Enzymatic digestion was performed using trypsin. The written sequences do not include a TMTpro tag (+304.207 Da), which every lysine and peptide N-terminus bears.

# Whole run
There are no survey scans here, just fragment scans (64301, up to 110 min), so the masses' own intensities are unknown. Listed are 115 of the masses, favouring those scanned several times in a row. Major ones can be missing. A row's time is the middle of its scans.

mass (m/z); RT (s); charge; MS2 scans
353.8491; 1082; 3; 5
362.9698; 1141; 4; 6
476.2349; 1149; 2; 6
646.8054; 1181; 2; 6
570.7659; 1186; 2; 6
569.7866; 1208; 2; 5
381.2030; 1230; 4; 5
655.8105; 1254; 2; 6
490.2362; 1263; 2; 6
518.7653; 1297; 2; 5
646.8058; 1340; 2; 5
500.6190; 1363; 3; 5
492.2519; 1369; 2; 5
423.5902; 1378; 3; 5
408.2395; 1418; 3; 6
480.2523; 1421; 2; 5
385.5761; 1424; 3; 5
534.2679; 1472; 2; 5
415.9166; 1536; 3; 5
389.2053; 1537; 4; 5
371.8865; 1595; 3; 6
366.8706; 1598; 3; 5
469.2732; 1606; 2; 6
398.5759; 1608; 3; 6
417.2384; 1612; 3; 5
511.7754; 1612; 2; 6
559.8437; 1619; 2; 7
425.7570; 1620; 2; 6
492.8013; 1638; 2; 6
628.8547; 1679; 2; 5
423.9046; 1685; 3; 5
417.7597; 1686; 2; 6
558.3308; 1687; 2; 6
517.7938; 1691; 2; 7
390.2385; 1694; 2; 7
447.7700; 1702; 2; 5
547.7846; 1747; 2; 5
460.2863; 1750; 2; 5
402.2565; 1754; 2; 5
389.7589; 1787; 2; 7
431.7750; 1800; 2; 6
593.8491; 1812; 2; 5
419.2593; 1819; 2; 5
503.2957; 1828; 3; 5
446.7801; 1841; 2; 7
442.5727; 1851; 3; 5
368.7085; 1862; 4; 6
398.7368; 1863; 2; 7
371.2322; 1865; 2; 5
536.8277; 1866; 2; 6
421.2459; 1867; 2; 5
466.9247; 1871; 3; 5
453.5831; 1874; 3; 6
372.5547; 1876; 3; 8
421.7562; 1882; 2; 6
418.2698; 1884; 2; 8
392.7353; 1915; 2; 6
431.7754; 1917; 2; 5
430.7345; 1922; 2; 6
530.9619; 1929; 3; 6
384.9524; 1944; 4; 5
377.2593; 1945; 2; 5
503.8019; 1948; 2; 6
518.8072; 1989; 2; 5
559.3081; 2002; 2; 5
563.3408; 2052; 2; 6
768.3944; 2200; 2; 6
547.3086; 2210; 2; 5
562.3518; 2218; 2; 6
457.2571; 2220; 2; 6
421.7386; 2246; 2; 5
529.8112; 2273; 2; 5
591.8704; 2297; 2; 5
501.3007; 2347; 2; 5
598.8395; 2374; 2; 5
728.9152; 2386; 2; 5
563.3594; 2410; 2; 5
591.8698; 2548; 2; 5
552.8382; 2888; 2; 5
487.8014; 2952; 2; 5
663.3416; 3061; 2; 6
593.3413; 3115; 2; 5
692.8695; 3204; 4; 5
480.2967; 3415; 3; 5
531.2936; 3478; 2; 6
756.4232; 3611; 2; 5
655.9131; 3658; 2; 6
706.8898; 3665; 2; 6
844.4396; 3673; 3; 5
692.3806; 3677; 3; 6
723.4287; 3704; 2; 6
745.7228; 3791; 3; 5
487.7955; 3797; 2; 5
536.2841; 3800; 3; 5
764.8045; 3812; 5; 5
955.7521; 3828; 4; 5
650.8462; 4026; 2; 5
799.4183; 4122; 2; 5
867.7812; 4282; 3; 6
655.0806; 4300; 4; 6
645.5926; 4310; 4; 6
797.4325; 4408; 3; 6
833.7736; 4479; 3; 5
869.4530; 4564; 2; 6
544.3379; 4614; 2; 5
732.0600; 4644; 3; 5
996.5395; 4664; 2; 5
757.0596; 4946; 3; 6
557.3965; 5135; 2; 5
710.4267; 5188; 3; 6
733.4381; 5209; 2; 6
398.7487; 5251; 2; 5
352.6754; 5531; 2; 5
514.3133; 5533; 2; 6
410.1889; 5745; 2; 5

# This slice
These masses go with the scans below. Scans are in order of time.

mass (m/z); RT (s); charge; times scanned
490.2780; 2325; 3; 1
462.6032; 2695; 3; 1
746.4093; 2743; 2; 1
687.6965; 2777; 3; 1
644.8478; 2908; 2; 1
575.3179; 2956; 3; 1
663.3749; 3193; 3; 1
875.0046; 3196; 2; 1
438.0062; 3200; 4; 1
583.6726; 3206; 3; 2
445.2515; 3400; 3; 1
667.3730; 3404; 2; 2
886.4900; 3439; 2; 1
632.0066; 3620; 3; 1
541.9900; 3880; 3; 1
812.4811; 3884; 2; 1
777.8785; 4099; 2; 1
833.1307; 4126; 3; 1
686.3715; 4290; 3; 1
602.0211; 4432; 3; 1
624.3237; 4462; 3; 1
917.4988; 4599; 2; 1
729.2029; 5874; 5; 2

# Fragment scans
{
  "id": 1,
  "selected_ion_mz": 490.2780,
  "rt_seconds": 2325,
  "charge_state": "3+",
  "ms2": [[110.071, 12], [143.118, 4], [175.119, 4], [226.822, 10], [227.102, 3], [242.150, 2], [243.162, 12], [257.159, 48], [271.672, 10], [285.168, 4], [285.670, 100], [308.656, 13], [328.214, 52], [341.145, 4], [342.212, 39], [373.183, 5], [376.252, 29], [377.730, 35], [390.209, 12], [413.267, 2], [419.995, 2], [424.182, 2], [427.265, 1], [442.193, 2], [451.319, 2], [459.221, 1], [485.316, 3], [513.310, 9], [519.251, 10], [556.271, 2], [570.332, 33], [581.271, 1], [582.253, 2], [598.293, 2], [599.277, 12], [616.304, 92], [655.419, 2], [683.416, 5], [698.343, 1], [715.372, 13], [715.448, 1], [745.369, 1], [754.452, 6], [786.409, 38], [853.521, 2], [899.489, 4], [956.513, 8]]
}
Best match: AHGIAVPENTR, high, 99%
Peak identities:
y(1) +R: 175.119
y(3) +NT: 390.209
y(4) +E: 519.251
y(5) +P: 616.304
y(5)++: 308.656
y(6) +V: 715.372
y(7) +A: 786.409
y(8) +I: 899.489
y(9) +G: 956.513
b(1) +A: 376.252
b(2) +H: 513.310
b(2)++: 257.159
b(3) +G: 570.332
b(3)++: 285.670
b(4) +I: 683.416
b(4)++: 342.212
b(5) +A: 754.452
b(5)++: 377.730
b(6) +V: 853.521
b(6)++: 427.265
y(3)-NH3: 373.183
y(5)-H2O: 598.293
y(5)-NH3: 599.277
y(6)-NH3: 698.343
a(2): 485.316
a(4): 655.419
internal PE: 227.102
internal GIA: 242.150
internal PEN: 341.145
internal PENT: 442.193
immonium H: 110.071

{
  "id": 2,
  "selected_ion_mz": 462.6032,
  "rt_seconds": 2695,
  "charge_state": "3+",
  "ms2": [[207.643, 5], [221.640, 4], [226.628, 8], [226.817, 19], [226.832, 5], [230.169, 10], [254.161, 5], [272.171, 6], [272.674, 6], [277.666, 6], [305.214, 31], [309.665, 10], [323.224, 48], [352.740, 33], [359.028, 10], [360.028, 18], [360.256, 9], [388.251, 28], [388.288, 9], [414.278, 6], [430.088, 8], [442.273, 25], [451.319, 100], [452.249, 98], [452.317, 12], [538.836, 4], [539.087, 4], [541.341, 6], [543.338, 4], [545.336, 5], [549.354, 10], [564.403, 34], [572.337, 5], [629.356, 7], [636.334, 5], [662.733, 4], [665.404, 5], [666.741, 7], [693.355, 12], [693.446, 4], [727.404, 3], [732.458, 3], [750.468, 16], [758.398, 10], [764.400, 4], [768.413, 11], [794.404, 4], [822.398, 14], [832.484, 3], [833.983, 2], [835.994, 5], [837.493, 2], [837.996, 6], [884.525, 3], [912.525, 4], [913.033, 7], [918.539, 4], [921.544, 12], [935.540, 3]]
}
Best match: M(ox)PSGELK, high, 99%
Peak identities:
y(1) +K: 451.319
y(2) +L: 564.403
y(3) +E: 693.446
y(4) +G: 750.468
y(5) +S: 837.493
b(1) +M(ox): 452.249
b(3) +PS: 636.334
b(4) +G: 693.355
b(5) +E: 822.398
y(4)-H2O: 732.458
b(3)-CH4SO: 572.337
b(4)-CH4SO: 629.356
b(5)-CH4SO: 758.398
a(5): 794.404
cleaved tag: 305.214

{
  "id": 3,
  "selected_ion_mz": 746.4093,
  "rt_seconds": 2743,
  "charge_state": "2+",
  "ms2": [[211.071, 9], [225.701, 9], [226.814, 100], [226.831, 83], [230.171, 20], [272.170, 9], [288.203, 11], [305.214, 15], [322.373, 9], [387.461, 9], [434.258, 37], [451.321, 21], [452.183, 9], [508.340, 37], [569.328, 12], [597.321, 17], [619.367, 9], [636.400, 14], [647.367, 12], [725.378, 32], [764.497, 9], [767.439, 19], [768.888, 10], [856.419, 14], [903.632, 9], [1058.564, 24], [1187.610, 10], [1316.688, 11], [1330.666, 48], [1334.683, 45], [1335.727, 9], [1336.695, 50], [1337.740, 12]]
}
Best match: EYQMQGK, high, 99%
Peak identities:
y(1) +K: 451.321
y(2) +G: 508.340
y(3) +Q: 636.400
y(4) +M: 767.439
y(6) +YQ: 1058.564
b(1) +E: 434.258
b(2) +Y: 597.321
b(3) +Q: 725.378
b(4) +M: 856.419
a(2): 569.328
cleaved tag: 305.214

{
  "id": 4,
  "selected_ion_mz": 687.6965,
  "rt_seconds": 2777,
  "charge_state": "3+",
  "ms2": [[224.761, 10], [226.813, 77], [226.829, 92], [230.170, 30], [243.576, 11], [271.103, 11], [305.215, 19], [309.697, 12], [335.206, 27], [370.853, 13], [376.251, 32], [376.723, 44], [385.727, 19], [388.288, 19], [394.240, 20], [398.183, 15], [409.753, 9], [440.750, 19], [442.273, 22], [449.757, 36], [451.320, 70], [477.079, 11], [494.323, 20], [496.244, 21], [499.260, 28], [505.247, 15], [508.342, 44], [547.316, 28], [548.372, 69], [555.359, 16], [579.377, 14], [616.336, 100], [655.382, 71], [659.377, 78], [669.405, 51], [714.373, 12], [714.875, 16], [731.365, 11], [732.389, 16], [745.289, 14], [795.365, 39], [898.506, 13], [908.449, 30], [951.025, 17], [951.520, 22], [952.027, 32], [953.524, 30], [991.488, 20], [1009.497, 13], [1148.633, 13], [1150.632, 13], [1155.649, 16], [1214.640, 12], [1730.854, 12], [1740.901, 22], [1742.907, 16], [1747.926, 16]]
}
Best match: NM(ox)GGDITVTSEQGK, fairly high, 90%
Peak identities:
y(1) +K: 451.320
y(2) +G: 508.342
y(6): 953.524
b(5): 795.365
b(6) +I: 908.449
b(7) +T: 1009.497
b(4)-CH4SO: 616.336
b(5)-CH4SO: 731.365
b(7)-H2O: 991.488
cleaved tag: 305.215

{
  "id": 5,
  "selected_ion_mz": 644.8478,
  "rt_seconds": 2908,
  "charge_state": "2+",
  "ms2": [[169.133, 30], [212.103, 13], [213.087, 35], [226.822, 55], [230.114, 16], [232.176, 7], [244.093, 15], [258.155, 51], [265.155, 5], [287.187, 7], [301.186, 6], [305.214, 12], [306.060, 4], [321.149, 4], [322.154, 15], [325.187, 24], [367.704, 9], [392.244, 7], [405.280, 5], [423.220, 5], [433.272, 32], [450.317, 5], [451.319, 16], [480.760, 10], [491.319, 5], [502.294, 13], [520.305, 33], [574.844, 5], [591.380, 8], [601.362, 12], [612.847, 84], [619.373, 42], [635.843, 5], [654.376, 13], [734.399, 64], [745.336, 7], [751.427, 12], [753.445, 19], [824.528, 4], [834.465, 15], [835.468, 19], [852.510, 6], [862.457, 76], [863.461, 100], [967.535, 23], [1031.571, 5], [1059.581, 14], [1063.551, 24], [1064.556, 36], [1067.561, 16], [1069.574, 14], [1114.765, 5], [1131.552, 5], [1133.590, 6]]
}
Best match: SVYVVDM(ox)R, fairly high, 90%
Peak identities:
y(2) +M(ox)R: 322.154
b(1) +S: 392.244
b(2) +V: 491.319
b(3) +Y: 654.376
b(4) +V: 753.445
b(5) +V: 852.510
b(6) +D: 967.535
y(2)-CH4SO: 258.155
p-CH4SO++: 612.847
p-H2O++: 635.843
cleaved tag: 305.214

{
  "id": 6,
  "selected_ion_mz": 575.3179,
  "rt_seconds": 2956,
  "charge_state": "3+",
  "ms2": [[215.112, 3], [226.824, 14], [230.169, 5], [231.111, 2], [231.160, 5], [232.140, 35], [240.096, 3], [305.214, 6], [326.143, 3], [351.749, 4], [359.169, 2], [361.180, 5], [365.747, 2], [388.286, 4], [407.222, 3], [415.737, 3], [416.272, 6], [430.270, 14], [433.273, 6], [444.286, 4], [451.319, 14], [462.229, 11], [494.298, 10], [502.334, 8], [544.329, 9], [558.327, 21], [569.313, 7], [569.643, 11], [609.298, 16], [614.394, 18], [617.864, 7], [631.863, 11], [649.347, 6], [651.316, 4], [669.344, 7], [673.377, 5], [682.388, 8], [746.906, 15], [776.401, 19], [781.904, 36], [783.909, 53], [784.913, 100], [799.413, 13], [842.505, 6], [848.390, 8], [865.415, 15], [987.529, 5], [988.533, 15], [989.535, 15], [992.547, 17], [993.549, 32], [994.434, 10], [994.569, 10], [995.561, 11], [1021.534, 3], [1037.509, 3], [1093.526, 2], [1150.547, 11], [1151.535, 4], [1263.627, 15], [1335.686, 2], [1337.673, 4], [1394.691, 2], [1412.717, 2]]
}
Best match: RLGVEQQFTEGR, high, 99%
Peak identities:
y(2) +GR: 232.140
y(3) +E: 361.180
y(4) +T: 462.229
y(5) +F: 609.298
y(7) +QQ: 865.415
y(9) +VE: 1093.526
y(10) +G: 1150.547
y(11) +L: 1263.627
b(1)++ +R: 231.160
b(4)++ +LGV: 365.747
b(5)++ +E: 430.270
b(6)++ +Q: 494.298
b(7)++ +Q: 558.327
b(8)++ +F: 631.863
b(9)++ +T: 682.388
b(10)++ +E: 746.906
y(2)-NH3: 215.112
y(7)-NH3: 848.390
b(3)-NH3: 614.394
b(5)-NH3: 842.505
b(9)-H2O++: 673.377
p-H2O+++: 569.313
p-NH3+++: 569.643
cleaved tag: 305.214

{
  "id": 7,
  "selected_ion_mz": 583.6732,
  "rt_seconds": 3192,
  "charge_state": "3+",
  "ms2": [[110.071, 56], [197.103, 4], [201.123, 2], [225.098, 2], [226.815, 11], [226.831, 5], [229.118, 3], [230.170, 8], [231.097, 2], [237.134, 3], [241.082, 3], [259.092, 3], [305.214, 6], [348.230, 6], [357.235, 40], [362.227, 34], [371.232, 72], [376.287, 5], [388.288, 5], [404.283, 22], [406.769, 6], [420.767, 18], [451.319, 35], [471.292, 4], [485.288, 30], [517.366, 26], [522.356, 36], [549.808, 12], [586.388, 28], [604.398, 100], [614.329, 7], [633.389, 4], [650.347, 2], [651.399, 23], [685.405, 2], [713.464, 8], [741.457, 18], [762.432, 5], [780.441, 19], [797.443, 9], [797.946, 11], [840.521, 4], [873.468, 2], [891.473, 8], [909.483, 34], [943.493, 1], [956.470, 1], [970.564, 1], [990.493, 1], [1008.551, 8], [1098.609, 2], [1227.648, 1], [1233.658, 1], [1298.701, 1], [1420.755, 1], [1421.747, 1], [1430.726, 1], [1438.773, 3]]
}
Best match: VISHVEEEAK, high, 99%
Peak identities:
y(1) +K: 451.319
y(2) +A: 522.356
y(3) +E: 651.399
y(4) +E: 780.441
y(5) +E: 909.483
y(6) +V: 1008.551
b(1) +V: 404.283
b(2) +I: 517.366
b(3) +S: 604.398
b(4) +H: 741.457
b(4)++: 371.232
b(5) +V: 840.521
b(5)++: 420.767
b(6)++ +E: 485.288
b(7) +E: 1098.609
b(7)++: 549.808
b(8) +E: 1227.648
b(8)++: 614.329
b(9) +A: 1298.701
y(3)-H2O: 633.389
y(4)-H2O: 762.432
y(5)-H2O: 891.473
b(3)-H2O: 586.388
b(4)-H2O++: 362.227
a(1): 376.287
a(4): 713.464
internal SH-CO: 197.103
internal IS: 201.123
internal SH: 225.098
internal VE: 229.118
internal EE-CO: 231.097
internal HV: 237.134
internal EE-H2O: 241.082
internal EE: 259.092
immonium H: 110.071
cleaved tag: 305.214

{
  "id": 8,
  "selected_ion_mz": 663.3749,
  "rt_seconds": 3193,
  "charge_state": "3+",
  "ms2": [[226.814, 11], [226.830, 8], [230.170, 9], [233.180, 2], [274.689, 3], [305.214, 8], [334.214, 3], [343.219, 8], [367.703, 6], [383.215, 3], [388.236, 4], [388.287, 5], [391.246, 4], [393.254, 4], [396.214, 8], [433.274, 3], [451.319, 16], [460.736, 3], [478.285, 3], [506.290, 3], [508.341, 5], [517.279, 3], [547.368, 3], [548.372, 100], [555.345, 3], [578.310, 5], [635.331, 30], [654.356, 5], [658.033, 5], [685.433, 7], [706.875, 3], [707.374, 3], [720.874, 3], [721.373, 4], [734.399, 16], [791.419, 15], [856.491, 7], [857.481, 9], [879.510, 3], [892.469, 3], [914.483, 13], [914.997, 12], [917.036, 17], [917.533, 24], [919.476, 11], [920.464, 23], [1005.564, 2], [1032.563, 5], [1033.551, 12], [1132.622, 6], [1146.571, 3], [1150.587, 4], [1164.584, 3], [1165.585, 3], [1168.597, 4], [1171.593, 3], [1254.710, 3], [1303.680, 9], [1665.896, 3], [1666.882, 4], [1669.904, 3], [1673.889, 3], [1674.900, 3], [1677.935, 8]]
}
Best match: GGSEVGQ(deam)LVGNHPK, high, 99%
Peak identities:
y(1) +K: 451.319
y(2) +P: 548.372
y(2)++: 274.689
y(3) +H: 685.433
y(3)++: 343.219
y(5) +GN: 856.491
y(6)++ +V: 478.285
y(9) +GQ(deam)L: 1254.710
b(3) +GGS: 506.290
b(4) +E: 635.331
b(5) +V: 734.399
b(6) +G: 791.419
b(7) +Q(deam): 920.464
b(8) +L: 1033.551
b(9) +V: 1132.622
b(11) +GN: 1303.680
b(12)++ +H: 720.874
a(7): 892.469
cleaved tag: 305.214
b(12)++ isotope: 721.373

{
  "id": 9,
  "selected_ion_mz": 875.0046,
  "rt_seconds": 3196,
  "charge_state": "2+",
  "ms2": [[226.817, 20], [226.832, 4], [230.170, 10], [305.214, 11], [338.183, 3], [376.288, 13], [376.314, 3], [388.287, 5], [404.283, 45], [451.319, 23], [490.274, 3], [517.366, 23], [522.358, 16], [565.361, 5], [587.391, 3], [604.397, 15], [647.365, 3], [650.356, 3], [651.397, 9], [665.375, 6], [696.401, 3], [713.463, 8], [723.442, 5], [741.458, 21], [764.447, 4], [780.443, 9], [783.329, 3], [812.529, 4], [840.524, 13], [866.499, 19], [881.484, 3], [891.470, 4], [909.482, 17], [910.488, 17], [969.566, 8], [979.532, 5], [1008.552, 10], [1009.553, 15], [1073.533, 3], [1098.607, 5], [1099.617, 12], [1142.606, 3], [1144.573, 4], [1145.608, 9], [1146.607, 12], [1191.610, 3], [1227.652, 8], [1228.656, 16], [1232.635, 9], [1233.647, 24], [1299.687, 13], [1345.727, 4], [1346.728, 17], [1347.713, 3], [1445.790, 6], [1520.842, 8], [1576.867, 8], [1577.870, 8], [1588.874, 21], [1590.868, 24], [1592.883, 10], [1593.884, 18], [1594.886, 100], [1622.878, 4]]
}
Same neutral mass as scan 7, at another charge and at about the same time. Recurring here: that scan's b(7), b(8), y(1), y(2), y(3), y(4), y(5) and y(6).
Best match: VISHVEEEAK, high, 99%
Peak identities:
y(1) +K: 451.319
y(2) +A: 522.358
y(3) +E: 651.397
y(4) +E: 780.443
y(5) +E: 909.482
y(6) +V: 1008.552
y(7) +H: 1145.608
y(8) +S: 1232.635
y(9) +I: 1345.727
b(1) +V: 404.283
b(2) +I: 517.366
b(3) +S: 604.397
b(4) +H: 741.458
b(5) +V: 840.524
b(6) +E: 969.566
b(7) +E: 1098.607
b(8) +E: 1227.652
y(5)-H2O: 891.470
b(4)-H2O: 723.442
a(1): 376.288
a(4): 713.463
a(5): 812.529
internal ISH: 338.183
cleaved tag: 305.214
y(5) isotope: 910.488
y(7) isotope: 1146.607

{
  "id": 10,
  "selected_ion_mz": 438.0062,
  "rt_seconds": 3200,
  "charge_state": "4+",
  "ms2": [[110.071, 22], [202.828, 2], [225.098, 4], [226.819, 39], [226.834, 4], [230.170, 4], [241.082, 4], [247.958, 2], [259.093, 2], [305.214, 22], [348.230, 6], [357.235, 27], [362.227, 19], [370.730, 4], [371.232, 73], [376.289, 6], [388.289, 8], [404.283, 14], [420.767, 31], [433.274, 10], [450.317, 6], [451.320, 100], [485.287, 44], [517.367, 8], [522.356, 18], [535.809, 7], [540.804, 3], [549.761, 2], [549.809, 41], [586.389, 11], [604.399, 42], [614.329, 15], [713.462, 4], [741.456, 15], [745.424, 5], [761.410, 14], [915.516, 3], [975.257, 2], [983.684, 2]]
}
The same neutral mass as scan 9, at another charge and at about the same time. The peaks in common include that scan's b(1), b(2), b(3), b(4), y(1) and y(2).
Best match: VISHVEEEAK, high, 99%
Peak identities:
y(1) +K: 451.320
y(2) +A: 522.356
b(1) +V: 404.283
b(2) +I: 517.367
b(3) +S: 604.399
b(4) +H: 741.456
b(4)++: 371.232
b(5)++ +V: 420.767
b(6)++ +E: 485.287
b(7)++ +E: 549.809
b(8)++ +E: 614.329
b(3)-H2O: 586.389
b(4)-H2O++: 362.227
b(7)-H2O++: 540.804
a(1): 376.289
a(4): 713.462
internal SH: 225.098
internal EE-H2O: 241.082
internal EE: 259.093
immonium H: 110.071
cleaved tag: 305.214

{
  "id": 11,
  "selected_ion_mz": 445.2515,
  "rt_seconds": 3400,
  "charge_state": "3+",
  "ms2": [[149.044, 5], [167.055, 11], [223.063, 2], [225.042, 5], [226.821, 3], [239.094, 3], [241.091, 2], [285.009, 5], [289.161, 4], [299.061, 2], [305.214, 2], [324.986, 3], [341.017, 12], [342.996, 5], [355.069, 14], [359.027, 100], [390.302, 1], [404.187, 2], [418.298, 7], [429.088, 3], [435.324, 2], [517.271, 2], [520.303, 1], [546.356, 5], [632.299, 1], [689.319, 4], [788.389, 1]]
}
Best match: LQVGDLDNR, fairly high, 90%
Peak identities:
y(2) +NR: 289.161
y(3) +D: 404.187
y(4) +L: 517.271
y(5) +D: 632.299
y(6) +G: 689.319
y(7) +V: 788.389
b(1) +L: 418.298
b(2) +Q: 546.356
a(1): 390.302
cleaved tag: 305.214

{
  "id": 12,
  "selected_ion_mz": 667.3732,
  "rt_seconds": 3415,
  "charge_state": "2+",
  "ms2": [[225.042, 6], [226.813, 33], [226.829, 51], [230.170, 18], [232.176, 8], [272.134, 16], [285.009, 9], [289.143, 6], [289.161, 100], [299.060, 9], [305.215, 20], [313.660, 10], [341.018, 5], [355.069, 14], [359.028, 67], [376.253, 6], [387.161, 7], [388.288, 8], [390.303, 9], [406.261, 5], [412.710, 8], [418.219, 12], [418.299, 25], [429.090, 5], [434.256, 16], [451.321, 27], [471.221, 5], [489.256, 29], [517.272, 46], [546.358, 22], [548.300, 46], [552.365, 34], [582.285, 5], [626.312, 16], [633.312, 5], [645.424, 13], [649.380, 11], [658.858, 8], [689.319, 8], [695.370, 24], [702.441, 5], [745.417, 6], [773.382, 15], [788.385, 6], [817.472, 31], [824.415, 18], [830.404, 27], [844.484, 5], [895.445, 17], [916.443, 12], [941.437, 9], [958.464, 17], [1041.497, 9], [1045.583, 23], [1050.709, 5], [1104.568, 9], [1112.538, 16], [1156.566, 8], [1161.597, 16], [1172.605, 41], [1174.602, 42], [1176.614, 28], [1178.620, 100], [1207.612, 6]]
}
The same neutral mass as scan 11, at another charge and at about the same time. Recurring here: that scan's b(1), b(2), y(2), y(4), y(6) and y(7).
Best match: LQVGDLDNR, high, 99%
Peak identities:
y(2) +NR: 289.161
y(4) +LD: 517.272
y(6) +GD: 689.319
y(7) +V: 788.385
y(8) +Q: 916.443
b(1) +L: 418.299
b(2) +Q: 546.358
b(3) +V: 645.424
b(4) +G: 702.441
b(5) +D: 817.472
b(7) +LD: 1045.583
y(2)-NH3: 272.134
y(3)-NH3: 387.161
a(1): 390.303
p-NH3++: 658.858
cleaved tag: 305.215
Apparently also in the isolation window: ENFEAM(ox)QGFHAGWR [z=3] - y(3) 418.219, y(4) 489.256, b(2) 548.300, y(5) 626.312, b(3) 695.370, y(6) 773.382, y(7) 830.404, b(5) 895.445, y(8) 958.464

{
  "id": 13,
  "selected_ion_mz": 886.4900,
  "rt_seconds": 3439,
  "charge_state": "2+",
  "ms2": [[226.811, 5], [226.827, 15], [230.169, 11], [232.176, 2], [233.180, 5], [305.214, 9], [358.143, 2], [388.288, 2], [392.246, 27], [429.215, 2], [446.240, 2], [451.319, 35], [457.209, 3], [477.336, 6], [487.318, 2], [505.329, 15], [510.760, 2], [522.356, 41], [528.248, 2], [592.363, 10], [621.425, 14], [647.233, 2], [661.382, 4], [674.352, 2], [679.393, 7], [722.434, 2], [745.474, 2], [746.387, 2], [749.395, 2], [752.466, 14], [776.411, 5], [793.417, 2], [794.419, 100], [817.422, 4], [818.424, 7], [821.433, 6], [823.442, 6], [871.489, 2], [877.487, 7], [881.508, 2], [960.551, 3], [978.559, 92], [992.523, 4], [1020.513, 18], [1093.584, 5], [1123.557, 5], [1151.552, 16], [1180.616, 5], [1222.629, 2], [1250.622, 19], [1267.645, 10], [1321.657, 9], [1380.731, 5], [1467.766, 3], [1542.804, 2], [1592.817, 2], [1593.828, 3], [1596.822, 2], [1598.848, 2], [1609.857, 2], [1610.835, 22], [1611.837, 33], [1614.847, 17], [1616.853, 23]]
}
Best match: SISSDPEMVAK, high, 99%
Peak identities:
y(1) +K: 451.319
y(2) +A: 522.356
y(3) +V: 621.425
y(4) +M: 752.466
y(5) +E: 881.508
y(6) +P: 978.559
y(7) +D: 1093.584
y(8) +S: 1180.616
y(9) +S: 1267.645
y(10) +I: 1380.731
b(1) +S: 392.246
b(2) +I: 505.329
b(3) +S: 592.363
b(4) +S: 679.393
b(5) +D: 794.419
b(7) +PE: 1020.513
b(8) +M: 1151.552
b(9) +V: 1250.622
b(10) +A: 1321.657
y(6)-H2O: 960.551
b(2)-H2O: 487.318
b(4)-H2O: 661.382
b(5)-H2O: 776.411
a(2): 477.336
a(7): 992.523
a(8): 1123.557
a(9): 1222.629
p-H2O++: 877.487
internal PEM: 358.143
internal PEMV: 457.209
internal PEMVA: 528.248
cleaved tag: 305.214

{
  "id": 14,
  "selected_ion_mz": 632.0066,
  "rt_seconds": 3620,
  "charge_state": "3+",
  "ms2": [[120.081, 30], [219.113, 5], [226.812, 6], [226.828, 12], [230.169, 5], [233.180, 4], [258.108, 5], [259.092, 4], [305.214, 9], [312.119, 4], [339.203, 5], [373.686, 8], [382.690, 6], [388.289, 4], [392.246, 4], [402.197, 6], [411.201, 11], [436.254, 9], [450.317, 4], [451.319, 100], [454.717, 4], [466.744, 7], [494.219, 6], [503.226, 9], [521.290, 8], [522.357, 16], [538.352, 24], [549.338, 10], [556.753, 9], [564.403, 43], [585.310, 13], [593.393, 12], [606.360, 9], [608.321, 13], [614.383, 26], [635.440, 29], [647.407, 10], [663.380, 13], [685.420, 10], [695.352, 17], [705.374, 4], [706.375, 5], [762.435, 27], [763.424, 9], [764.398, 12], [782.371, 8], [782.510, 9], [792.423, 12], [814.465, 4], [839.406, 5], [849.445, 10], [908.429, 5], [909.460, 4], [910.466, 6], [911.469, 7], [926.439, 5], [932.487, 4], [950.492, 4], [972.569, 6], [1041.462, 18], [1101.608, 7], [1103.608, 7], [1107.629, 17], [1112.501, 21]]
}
Best match: SESSSGSDAFALK, high, 99%
Peak identities:
y(1) +K: 451.319
y(2) +L: 564.403
y(3) +A: 635.440
y(4) +F: 782.510
b(1) +S: 392.246
b(2) +E: 521.290
b(3) +S: 608.321
b(4) +S: 695.352
b(6) +SG: 839.406
b(7) +S: 926.439
b(8) +D: 1041.462
b(9) +A: 1112.501
b(7)-H2O: 908.429
internal AF: 219.113
immonium F: 120.081
cleaved tag: 305.214

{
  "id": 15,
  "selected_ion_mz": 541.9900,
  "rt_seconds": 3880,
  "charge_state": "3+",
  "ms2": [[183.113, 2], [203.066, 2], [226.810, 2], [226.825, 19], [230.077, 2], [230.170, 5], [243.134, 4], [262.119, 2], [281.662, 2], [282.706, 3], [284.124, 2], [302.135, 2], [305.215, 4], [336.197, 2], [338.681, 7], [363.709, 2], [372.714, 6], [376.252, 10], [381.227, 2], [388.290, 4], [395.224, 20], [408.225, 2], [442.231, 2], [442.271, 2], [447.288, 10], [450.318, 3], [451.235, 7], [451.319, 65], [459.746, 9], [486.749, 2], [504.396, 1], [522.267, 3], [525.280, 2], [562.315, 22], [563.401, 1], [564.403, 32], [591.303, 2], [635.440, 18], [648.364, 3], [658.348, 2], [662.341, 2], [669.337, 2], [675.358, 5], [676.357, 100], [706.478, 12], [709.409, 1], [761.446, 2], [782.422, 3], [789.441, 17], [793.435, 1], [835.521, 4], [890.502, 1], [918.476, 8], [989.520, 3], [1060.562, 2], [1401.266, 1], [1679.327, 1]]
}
Best match: AADNLEAAIK, high, 99%
Peak identities:
y(1) +K: 451.319
y(2) +I: 564.403
y(2)++: 282.706
y(3) +A: 635.440
y(4) +A: 706.478
y(5) +E: 835.521
b(1) +A: 376.252
b(2) +A: 447.288
b(3) +D: 562.315
b(4) +N: 676.357
b(5) +L: 789.441
b(6) +E: 918.476
b(7) +A: 989.520
b(8) +A: 1060.562
b(4)-H2O: 658.348
a(4): 648.364
a(5): 761.446
internal DN: 230.077
internal LE: 243.134
cleaved tag: 305.215

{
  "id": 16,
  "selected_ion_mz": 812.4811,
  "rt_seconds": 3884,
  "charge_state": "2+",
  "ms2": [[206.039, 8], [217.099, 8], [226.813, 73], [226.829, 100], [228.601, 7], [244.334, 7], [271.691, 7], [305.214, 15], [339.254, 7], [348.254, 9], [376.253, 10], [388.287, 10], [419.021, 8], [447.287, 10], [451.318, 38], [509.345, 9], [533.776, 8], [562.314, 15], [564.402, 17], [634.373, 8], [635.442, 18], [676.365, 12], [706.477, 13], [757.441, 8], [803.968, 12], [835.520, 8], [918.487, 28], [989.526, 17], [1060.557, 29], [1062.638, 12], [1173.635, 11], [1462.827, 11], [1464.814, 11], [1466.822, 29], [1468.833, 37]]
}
Same neutral mass as scan 15, at another charge and at about the same time. Shared peaks include scan 15's b(6), b(7), b(8), y(1), y(2), y(3), y(4) and y(5).
Best match: AADNLEAAIK, high, 99%
Peak identities:
y(1) +K: 451.318
y(2) +I: 564.402
y(3) +A: 635.442
y(4) +A: 706.477
y(5) +E: 835.520
y(7) +NL: 1062.638
b(1) +A: 376.253
b(2) +A: 447.287
b(3) +D: 562.314
b(4) +N: 676.365
b(6) +LE: 918.487
b(7) +A: 989.526
b(8) +A: 1060.557
b(9) +I: 1173.635
a(1): 348.254
p-NH3++: 803.968
cleaved tag: 305.214

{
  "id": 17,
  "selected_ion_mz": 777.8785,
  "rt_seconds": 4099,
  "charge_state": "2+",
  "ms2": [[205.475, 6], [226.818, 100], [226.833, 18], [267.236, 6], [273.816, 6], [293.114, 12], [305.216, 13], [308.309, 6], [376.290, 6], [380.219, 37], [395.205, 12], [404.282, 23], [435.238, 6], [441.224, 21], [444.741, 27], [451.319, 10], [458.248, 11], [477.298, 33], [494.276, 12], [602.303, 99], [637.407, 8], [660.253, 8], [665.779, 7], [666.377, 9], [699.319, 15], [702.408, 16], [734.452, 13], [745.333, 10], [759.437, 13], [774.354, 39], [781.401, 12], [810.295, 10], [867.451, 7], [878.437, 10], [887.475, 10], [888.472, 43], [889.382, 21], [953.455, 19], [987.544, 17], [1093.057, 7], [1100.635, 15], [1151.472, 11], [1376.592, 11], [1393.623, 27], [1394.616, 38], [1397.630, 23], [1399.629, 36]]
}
Best match: VFDDGN(deam)GSPWR, high, 99%
Peak identities:
y(3) +PWR: 458.248
y(5) +GS: 602.303
y(7) +GN(deam): 774.354
y(8) +D: 889.382
y(10) +FD: 1151.472
b(1) +V: 404.282
b(3) +FD: 666.377
b(4) +D: 781.401
b(6) +GN(deam): 953.455
y(3)-NH3: 441.224
y(6)-H2O: 699.319
a(1): 376.290
cleaved tag: 305.216

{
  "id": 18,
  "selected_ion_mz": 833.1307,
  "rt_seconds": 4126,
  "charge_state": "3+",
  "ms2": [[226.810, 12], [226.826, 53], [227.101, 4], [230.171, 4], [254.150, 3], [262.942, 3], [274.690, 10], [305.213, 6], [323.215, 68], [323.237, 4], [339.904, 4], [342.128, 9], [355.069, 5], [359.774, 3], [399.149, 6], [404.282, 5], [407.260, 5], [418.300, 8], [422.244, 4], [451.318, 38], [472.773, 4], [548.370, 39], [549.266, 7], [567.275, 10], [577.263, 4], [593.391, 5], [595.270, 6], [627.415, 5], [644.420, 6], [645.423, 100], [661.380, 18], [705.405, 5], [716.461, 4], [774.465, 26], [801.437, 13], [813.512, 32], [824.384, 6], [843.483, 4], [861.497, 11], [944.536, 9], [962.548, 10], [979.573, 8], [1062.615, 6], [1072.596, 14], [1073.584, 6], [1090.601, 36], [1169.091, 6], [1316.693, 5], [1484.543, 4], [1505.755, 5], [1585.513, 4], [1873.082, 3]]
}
Best match: LNELSTQPEDGPVPAPPK, high, 99%
Peak identities:
y(1) +K: 451.318
y(2) +P: 548.370
y(2)++: 274.690
y(3) +P: 645.423
y(3)++: 323.215
y(4) +A: 716.461
y(5) +P: 813.512
y(5)++: 407.260
b(1) +L: 418.300
b(3) +NE: 661.380
b(4) +L: 774.465
b(5) +S: 861.497
b(6) +T: 962.548
b(7) +Q: 1090.601
b(9) +PE: 1316.693
y(3)-H2O: 627.415
b(5)-H2O: 843.483
b(6)-H2O: 944.536
b(7)-H2O: 1072.596
b(7)-NH3: 1073.584
internal PE: 227.101
internal GPV: 254.150
internal PED: 342.128
internal PEDG: 399.149
internal PEDGPV: 595.270
cleaved tag: 305.213

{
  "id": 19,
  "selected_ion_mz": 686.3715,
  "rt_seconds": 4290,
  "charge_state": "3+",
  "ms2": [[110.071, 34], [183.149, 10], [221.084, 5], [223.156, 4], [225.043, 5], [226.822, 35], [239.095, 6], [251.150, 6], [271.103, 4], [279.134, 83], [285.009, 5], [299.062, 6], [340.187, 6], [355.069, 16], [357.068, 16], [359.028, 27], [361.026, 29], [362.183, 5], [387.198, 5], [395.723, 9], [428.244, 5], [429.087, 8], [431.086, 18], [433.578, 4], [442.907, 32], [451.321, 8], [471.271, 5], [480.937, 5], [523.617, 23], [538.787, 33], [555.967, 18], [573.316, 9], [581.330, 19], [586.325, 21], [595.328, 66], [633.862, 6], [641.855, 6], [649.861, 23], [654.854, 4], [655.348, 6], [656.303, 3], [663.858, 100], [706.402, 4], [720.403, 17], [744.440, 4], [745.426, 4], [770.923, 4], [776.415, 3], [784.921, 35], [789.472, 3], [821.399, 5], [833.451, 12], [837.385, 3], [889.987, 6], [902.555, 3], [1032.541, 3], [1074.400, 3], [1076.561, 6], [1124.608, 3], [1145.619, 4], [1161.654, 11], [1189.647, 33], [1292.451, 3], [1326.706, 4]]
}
Best match: VRDDANTLHIEPLPY, high, 99%
Peak identities:
y(2) +PY: 279.134
b(4)++: 395.723
b(7) +ANT: 1076.561
b(7)++: 538.787
b(8) +L: 1189.647
b(8)++: 595.328
b(9) +H: 1326.706
b(9)++: 663.858
b(10)++ +I: 720.403
b(11)++ +E: 784.921
b(12)++ +P: 833.451
b(13)++ +L: 889.987
b(8)-H2O++: 586.325
b(9)-H2O++: 654.854
b(9)-NH3++: 655.348
b(11)-NH3++: 776.415
a(8): 1161.654
internal LH-CO: 223.156
internal LH: 251.150
internal IEP: 340.187
immonium H: 110.071

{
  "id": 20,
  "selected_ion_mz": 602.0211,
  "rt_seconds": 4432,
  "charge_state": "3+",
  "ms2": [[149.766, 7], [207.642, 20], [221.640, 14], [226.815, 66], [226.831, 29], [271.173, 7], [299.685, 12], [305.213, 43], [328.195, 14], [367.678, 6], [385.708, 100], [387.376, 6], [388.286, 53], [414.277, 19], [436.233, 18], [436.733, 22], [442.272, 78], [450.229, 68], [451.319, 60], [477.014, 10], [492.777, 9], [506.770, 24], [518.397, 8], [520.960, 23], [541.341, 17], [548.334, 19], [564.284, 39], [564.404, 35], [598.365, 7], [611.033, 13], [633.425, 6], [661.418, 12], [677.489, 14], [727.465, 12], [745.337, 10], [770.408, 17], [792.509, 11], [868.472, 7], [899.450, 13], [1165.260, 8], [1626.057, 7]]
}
Best match: HVGGDELDKLL, high, 98%
Peak identities:
y(3) +KLL: 677.489
y(4) +D: 792.509
b(1) +H: 442.272
b(1)++: 221.640
b(2) +V: 541.341
b(2)++: 271.173
b(3) +G: 598.365
b(3)++: 299.685
b(4)++ +G: 328.195
b(5) +D: 770.408
b(5)++: 385.708
b(6) +E: 899.450
b(6)++: 450.229
b(7)++ +L: 506.770
b(8)++ +D: 564.284
a(1): 414.277
internal DK: 548.334
internal LDK: 661.418
cleaved tag: 305.213

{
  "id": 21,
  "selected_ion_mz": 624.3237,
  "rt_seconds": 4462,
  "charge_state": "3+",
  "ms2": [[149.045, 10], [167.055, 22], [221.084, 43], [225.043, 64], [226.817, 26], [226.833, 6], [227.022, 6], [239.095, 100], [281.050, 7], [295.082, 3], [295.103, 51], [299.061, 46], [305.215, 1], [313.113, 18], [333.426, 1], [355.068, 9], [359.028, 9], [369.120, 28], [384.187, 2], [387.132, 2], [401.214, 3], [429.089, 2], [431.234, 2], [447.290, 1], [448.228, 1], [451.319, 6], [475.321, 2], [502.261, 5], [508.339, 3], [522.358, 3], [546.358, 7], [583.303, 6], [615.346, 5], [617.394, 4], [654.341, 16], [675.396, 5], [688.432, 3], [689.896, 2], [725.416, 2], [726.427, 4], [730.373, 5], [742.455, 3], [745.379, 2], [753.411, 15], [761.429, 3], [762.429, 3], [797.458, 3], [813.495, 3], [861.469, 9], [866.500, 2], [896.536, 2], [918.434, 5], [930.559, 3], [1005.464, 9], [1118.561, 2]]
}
Best match: YDAVISGMDITPER, fairly high, 90%
Peak identities:
y(3) +PER: 401.214
y(4) +T: 502.261
y(5) +I: 615.346
y(6) +D: 730.373
y(8) +GM: 918.434
y(9) +S: 1005.464
y(10) +I: 1118.561
b(2) +YD: 583.303
b(3) +A: 654.341
b(4) +V: 753.411
b(5) +I: 866.500
y(3)-NH3: 384.187
a(4): 725.416
cleaved tag: 305.215

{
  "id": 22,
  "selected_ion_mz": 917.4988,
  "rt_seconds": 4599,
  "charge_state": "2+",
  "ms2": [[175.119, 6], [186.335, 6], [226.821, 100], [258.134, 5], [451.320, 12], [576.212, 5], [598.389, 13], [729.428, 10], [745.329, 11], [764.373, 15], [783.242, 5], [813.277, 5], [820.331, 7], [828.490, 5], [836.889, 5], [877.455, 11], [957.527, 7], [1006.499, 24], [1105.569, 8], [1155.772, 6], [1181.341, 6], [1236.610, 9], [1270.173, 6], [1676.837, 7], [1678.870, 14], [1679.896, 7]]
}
Best match: SNEEIEVMFK, high, 99%
Peak identities:
y(1) +K: 451.320
y(2) +F: 598.389
y(3) +M: 729.428
y(4) +V: 828.490
b(4): 764.373
b(5) +I: 877.455
b(6) +E: 1006.499
b(7) +V: 1105.569
b(8) +M: 1236.610

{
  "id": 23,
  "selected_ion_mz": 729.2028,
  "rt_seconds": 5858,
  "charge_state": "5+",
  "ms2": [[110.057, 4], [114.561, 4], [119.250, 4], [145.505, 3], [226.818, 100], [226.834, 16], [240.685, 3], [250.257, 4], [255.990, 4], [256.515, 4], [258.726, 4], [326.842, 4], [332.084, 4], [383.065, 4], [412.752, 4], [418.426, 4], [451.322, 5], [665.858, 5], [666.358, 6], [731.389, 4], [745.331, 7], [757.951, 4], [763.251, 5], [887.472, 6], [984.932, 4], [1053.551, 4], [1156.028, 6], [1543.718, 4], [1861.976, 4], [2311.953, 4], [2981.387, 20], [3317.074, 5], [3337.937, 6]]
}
Best match: not identified

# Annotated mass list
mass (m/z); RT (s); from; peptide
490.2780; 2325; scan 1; AHGIAVPENTR
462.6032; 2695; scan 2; M(ox)PSGELK
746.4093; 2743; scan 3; EYQMQGK
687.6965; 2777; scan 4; NM(ox)GGDITVTSEQGK
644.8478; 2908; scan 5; SVYVVDM(ox)R
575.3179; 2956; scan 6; RLGVEQQFTEGR
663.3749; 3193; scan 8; GGSEVGQ(deam)LVGNHPK
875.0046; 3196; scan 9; VISHVEEEAK
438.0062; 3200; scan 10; VISHVEEEAK
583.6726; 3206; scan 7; VISHVEEEAK
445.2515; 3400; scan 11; LQVGDLDNR
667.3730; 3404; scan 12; LQVGDLDNR
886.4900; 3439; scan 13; SISSDPEMVAK
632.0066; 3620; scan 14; SESSSGSDAFALK
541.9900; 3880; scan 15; AADNLEAAIK
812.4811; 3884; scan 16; AADNLEAAIK
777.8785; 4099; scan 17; VFDDGN(deam)GSPWR
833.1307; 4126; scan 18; LNELSTQPEDGPVPAPPK
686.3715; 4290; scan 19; VRDDANTLHIEPLPY
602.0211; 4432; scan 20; HVGGDELDKLL
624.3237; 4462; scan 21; YDAVISGMDITPER
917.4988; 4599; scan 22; SNEEIEVMFK
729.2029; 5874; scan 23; unlabelled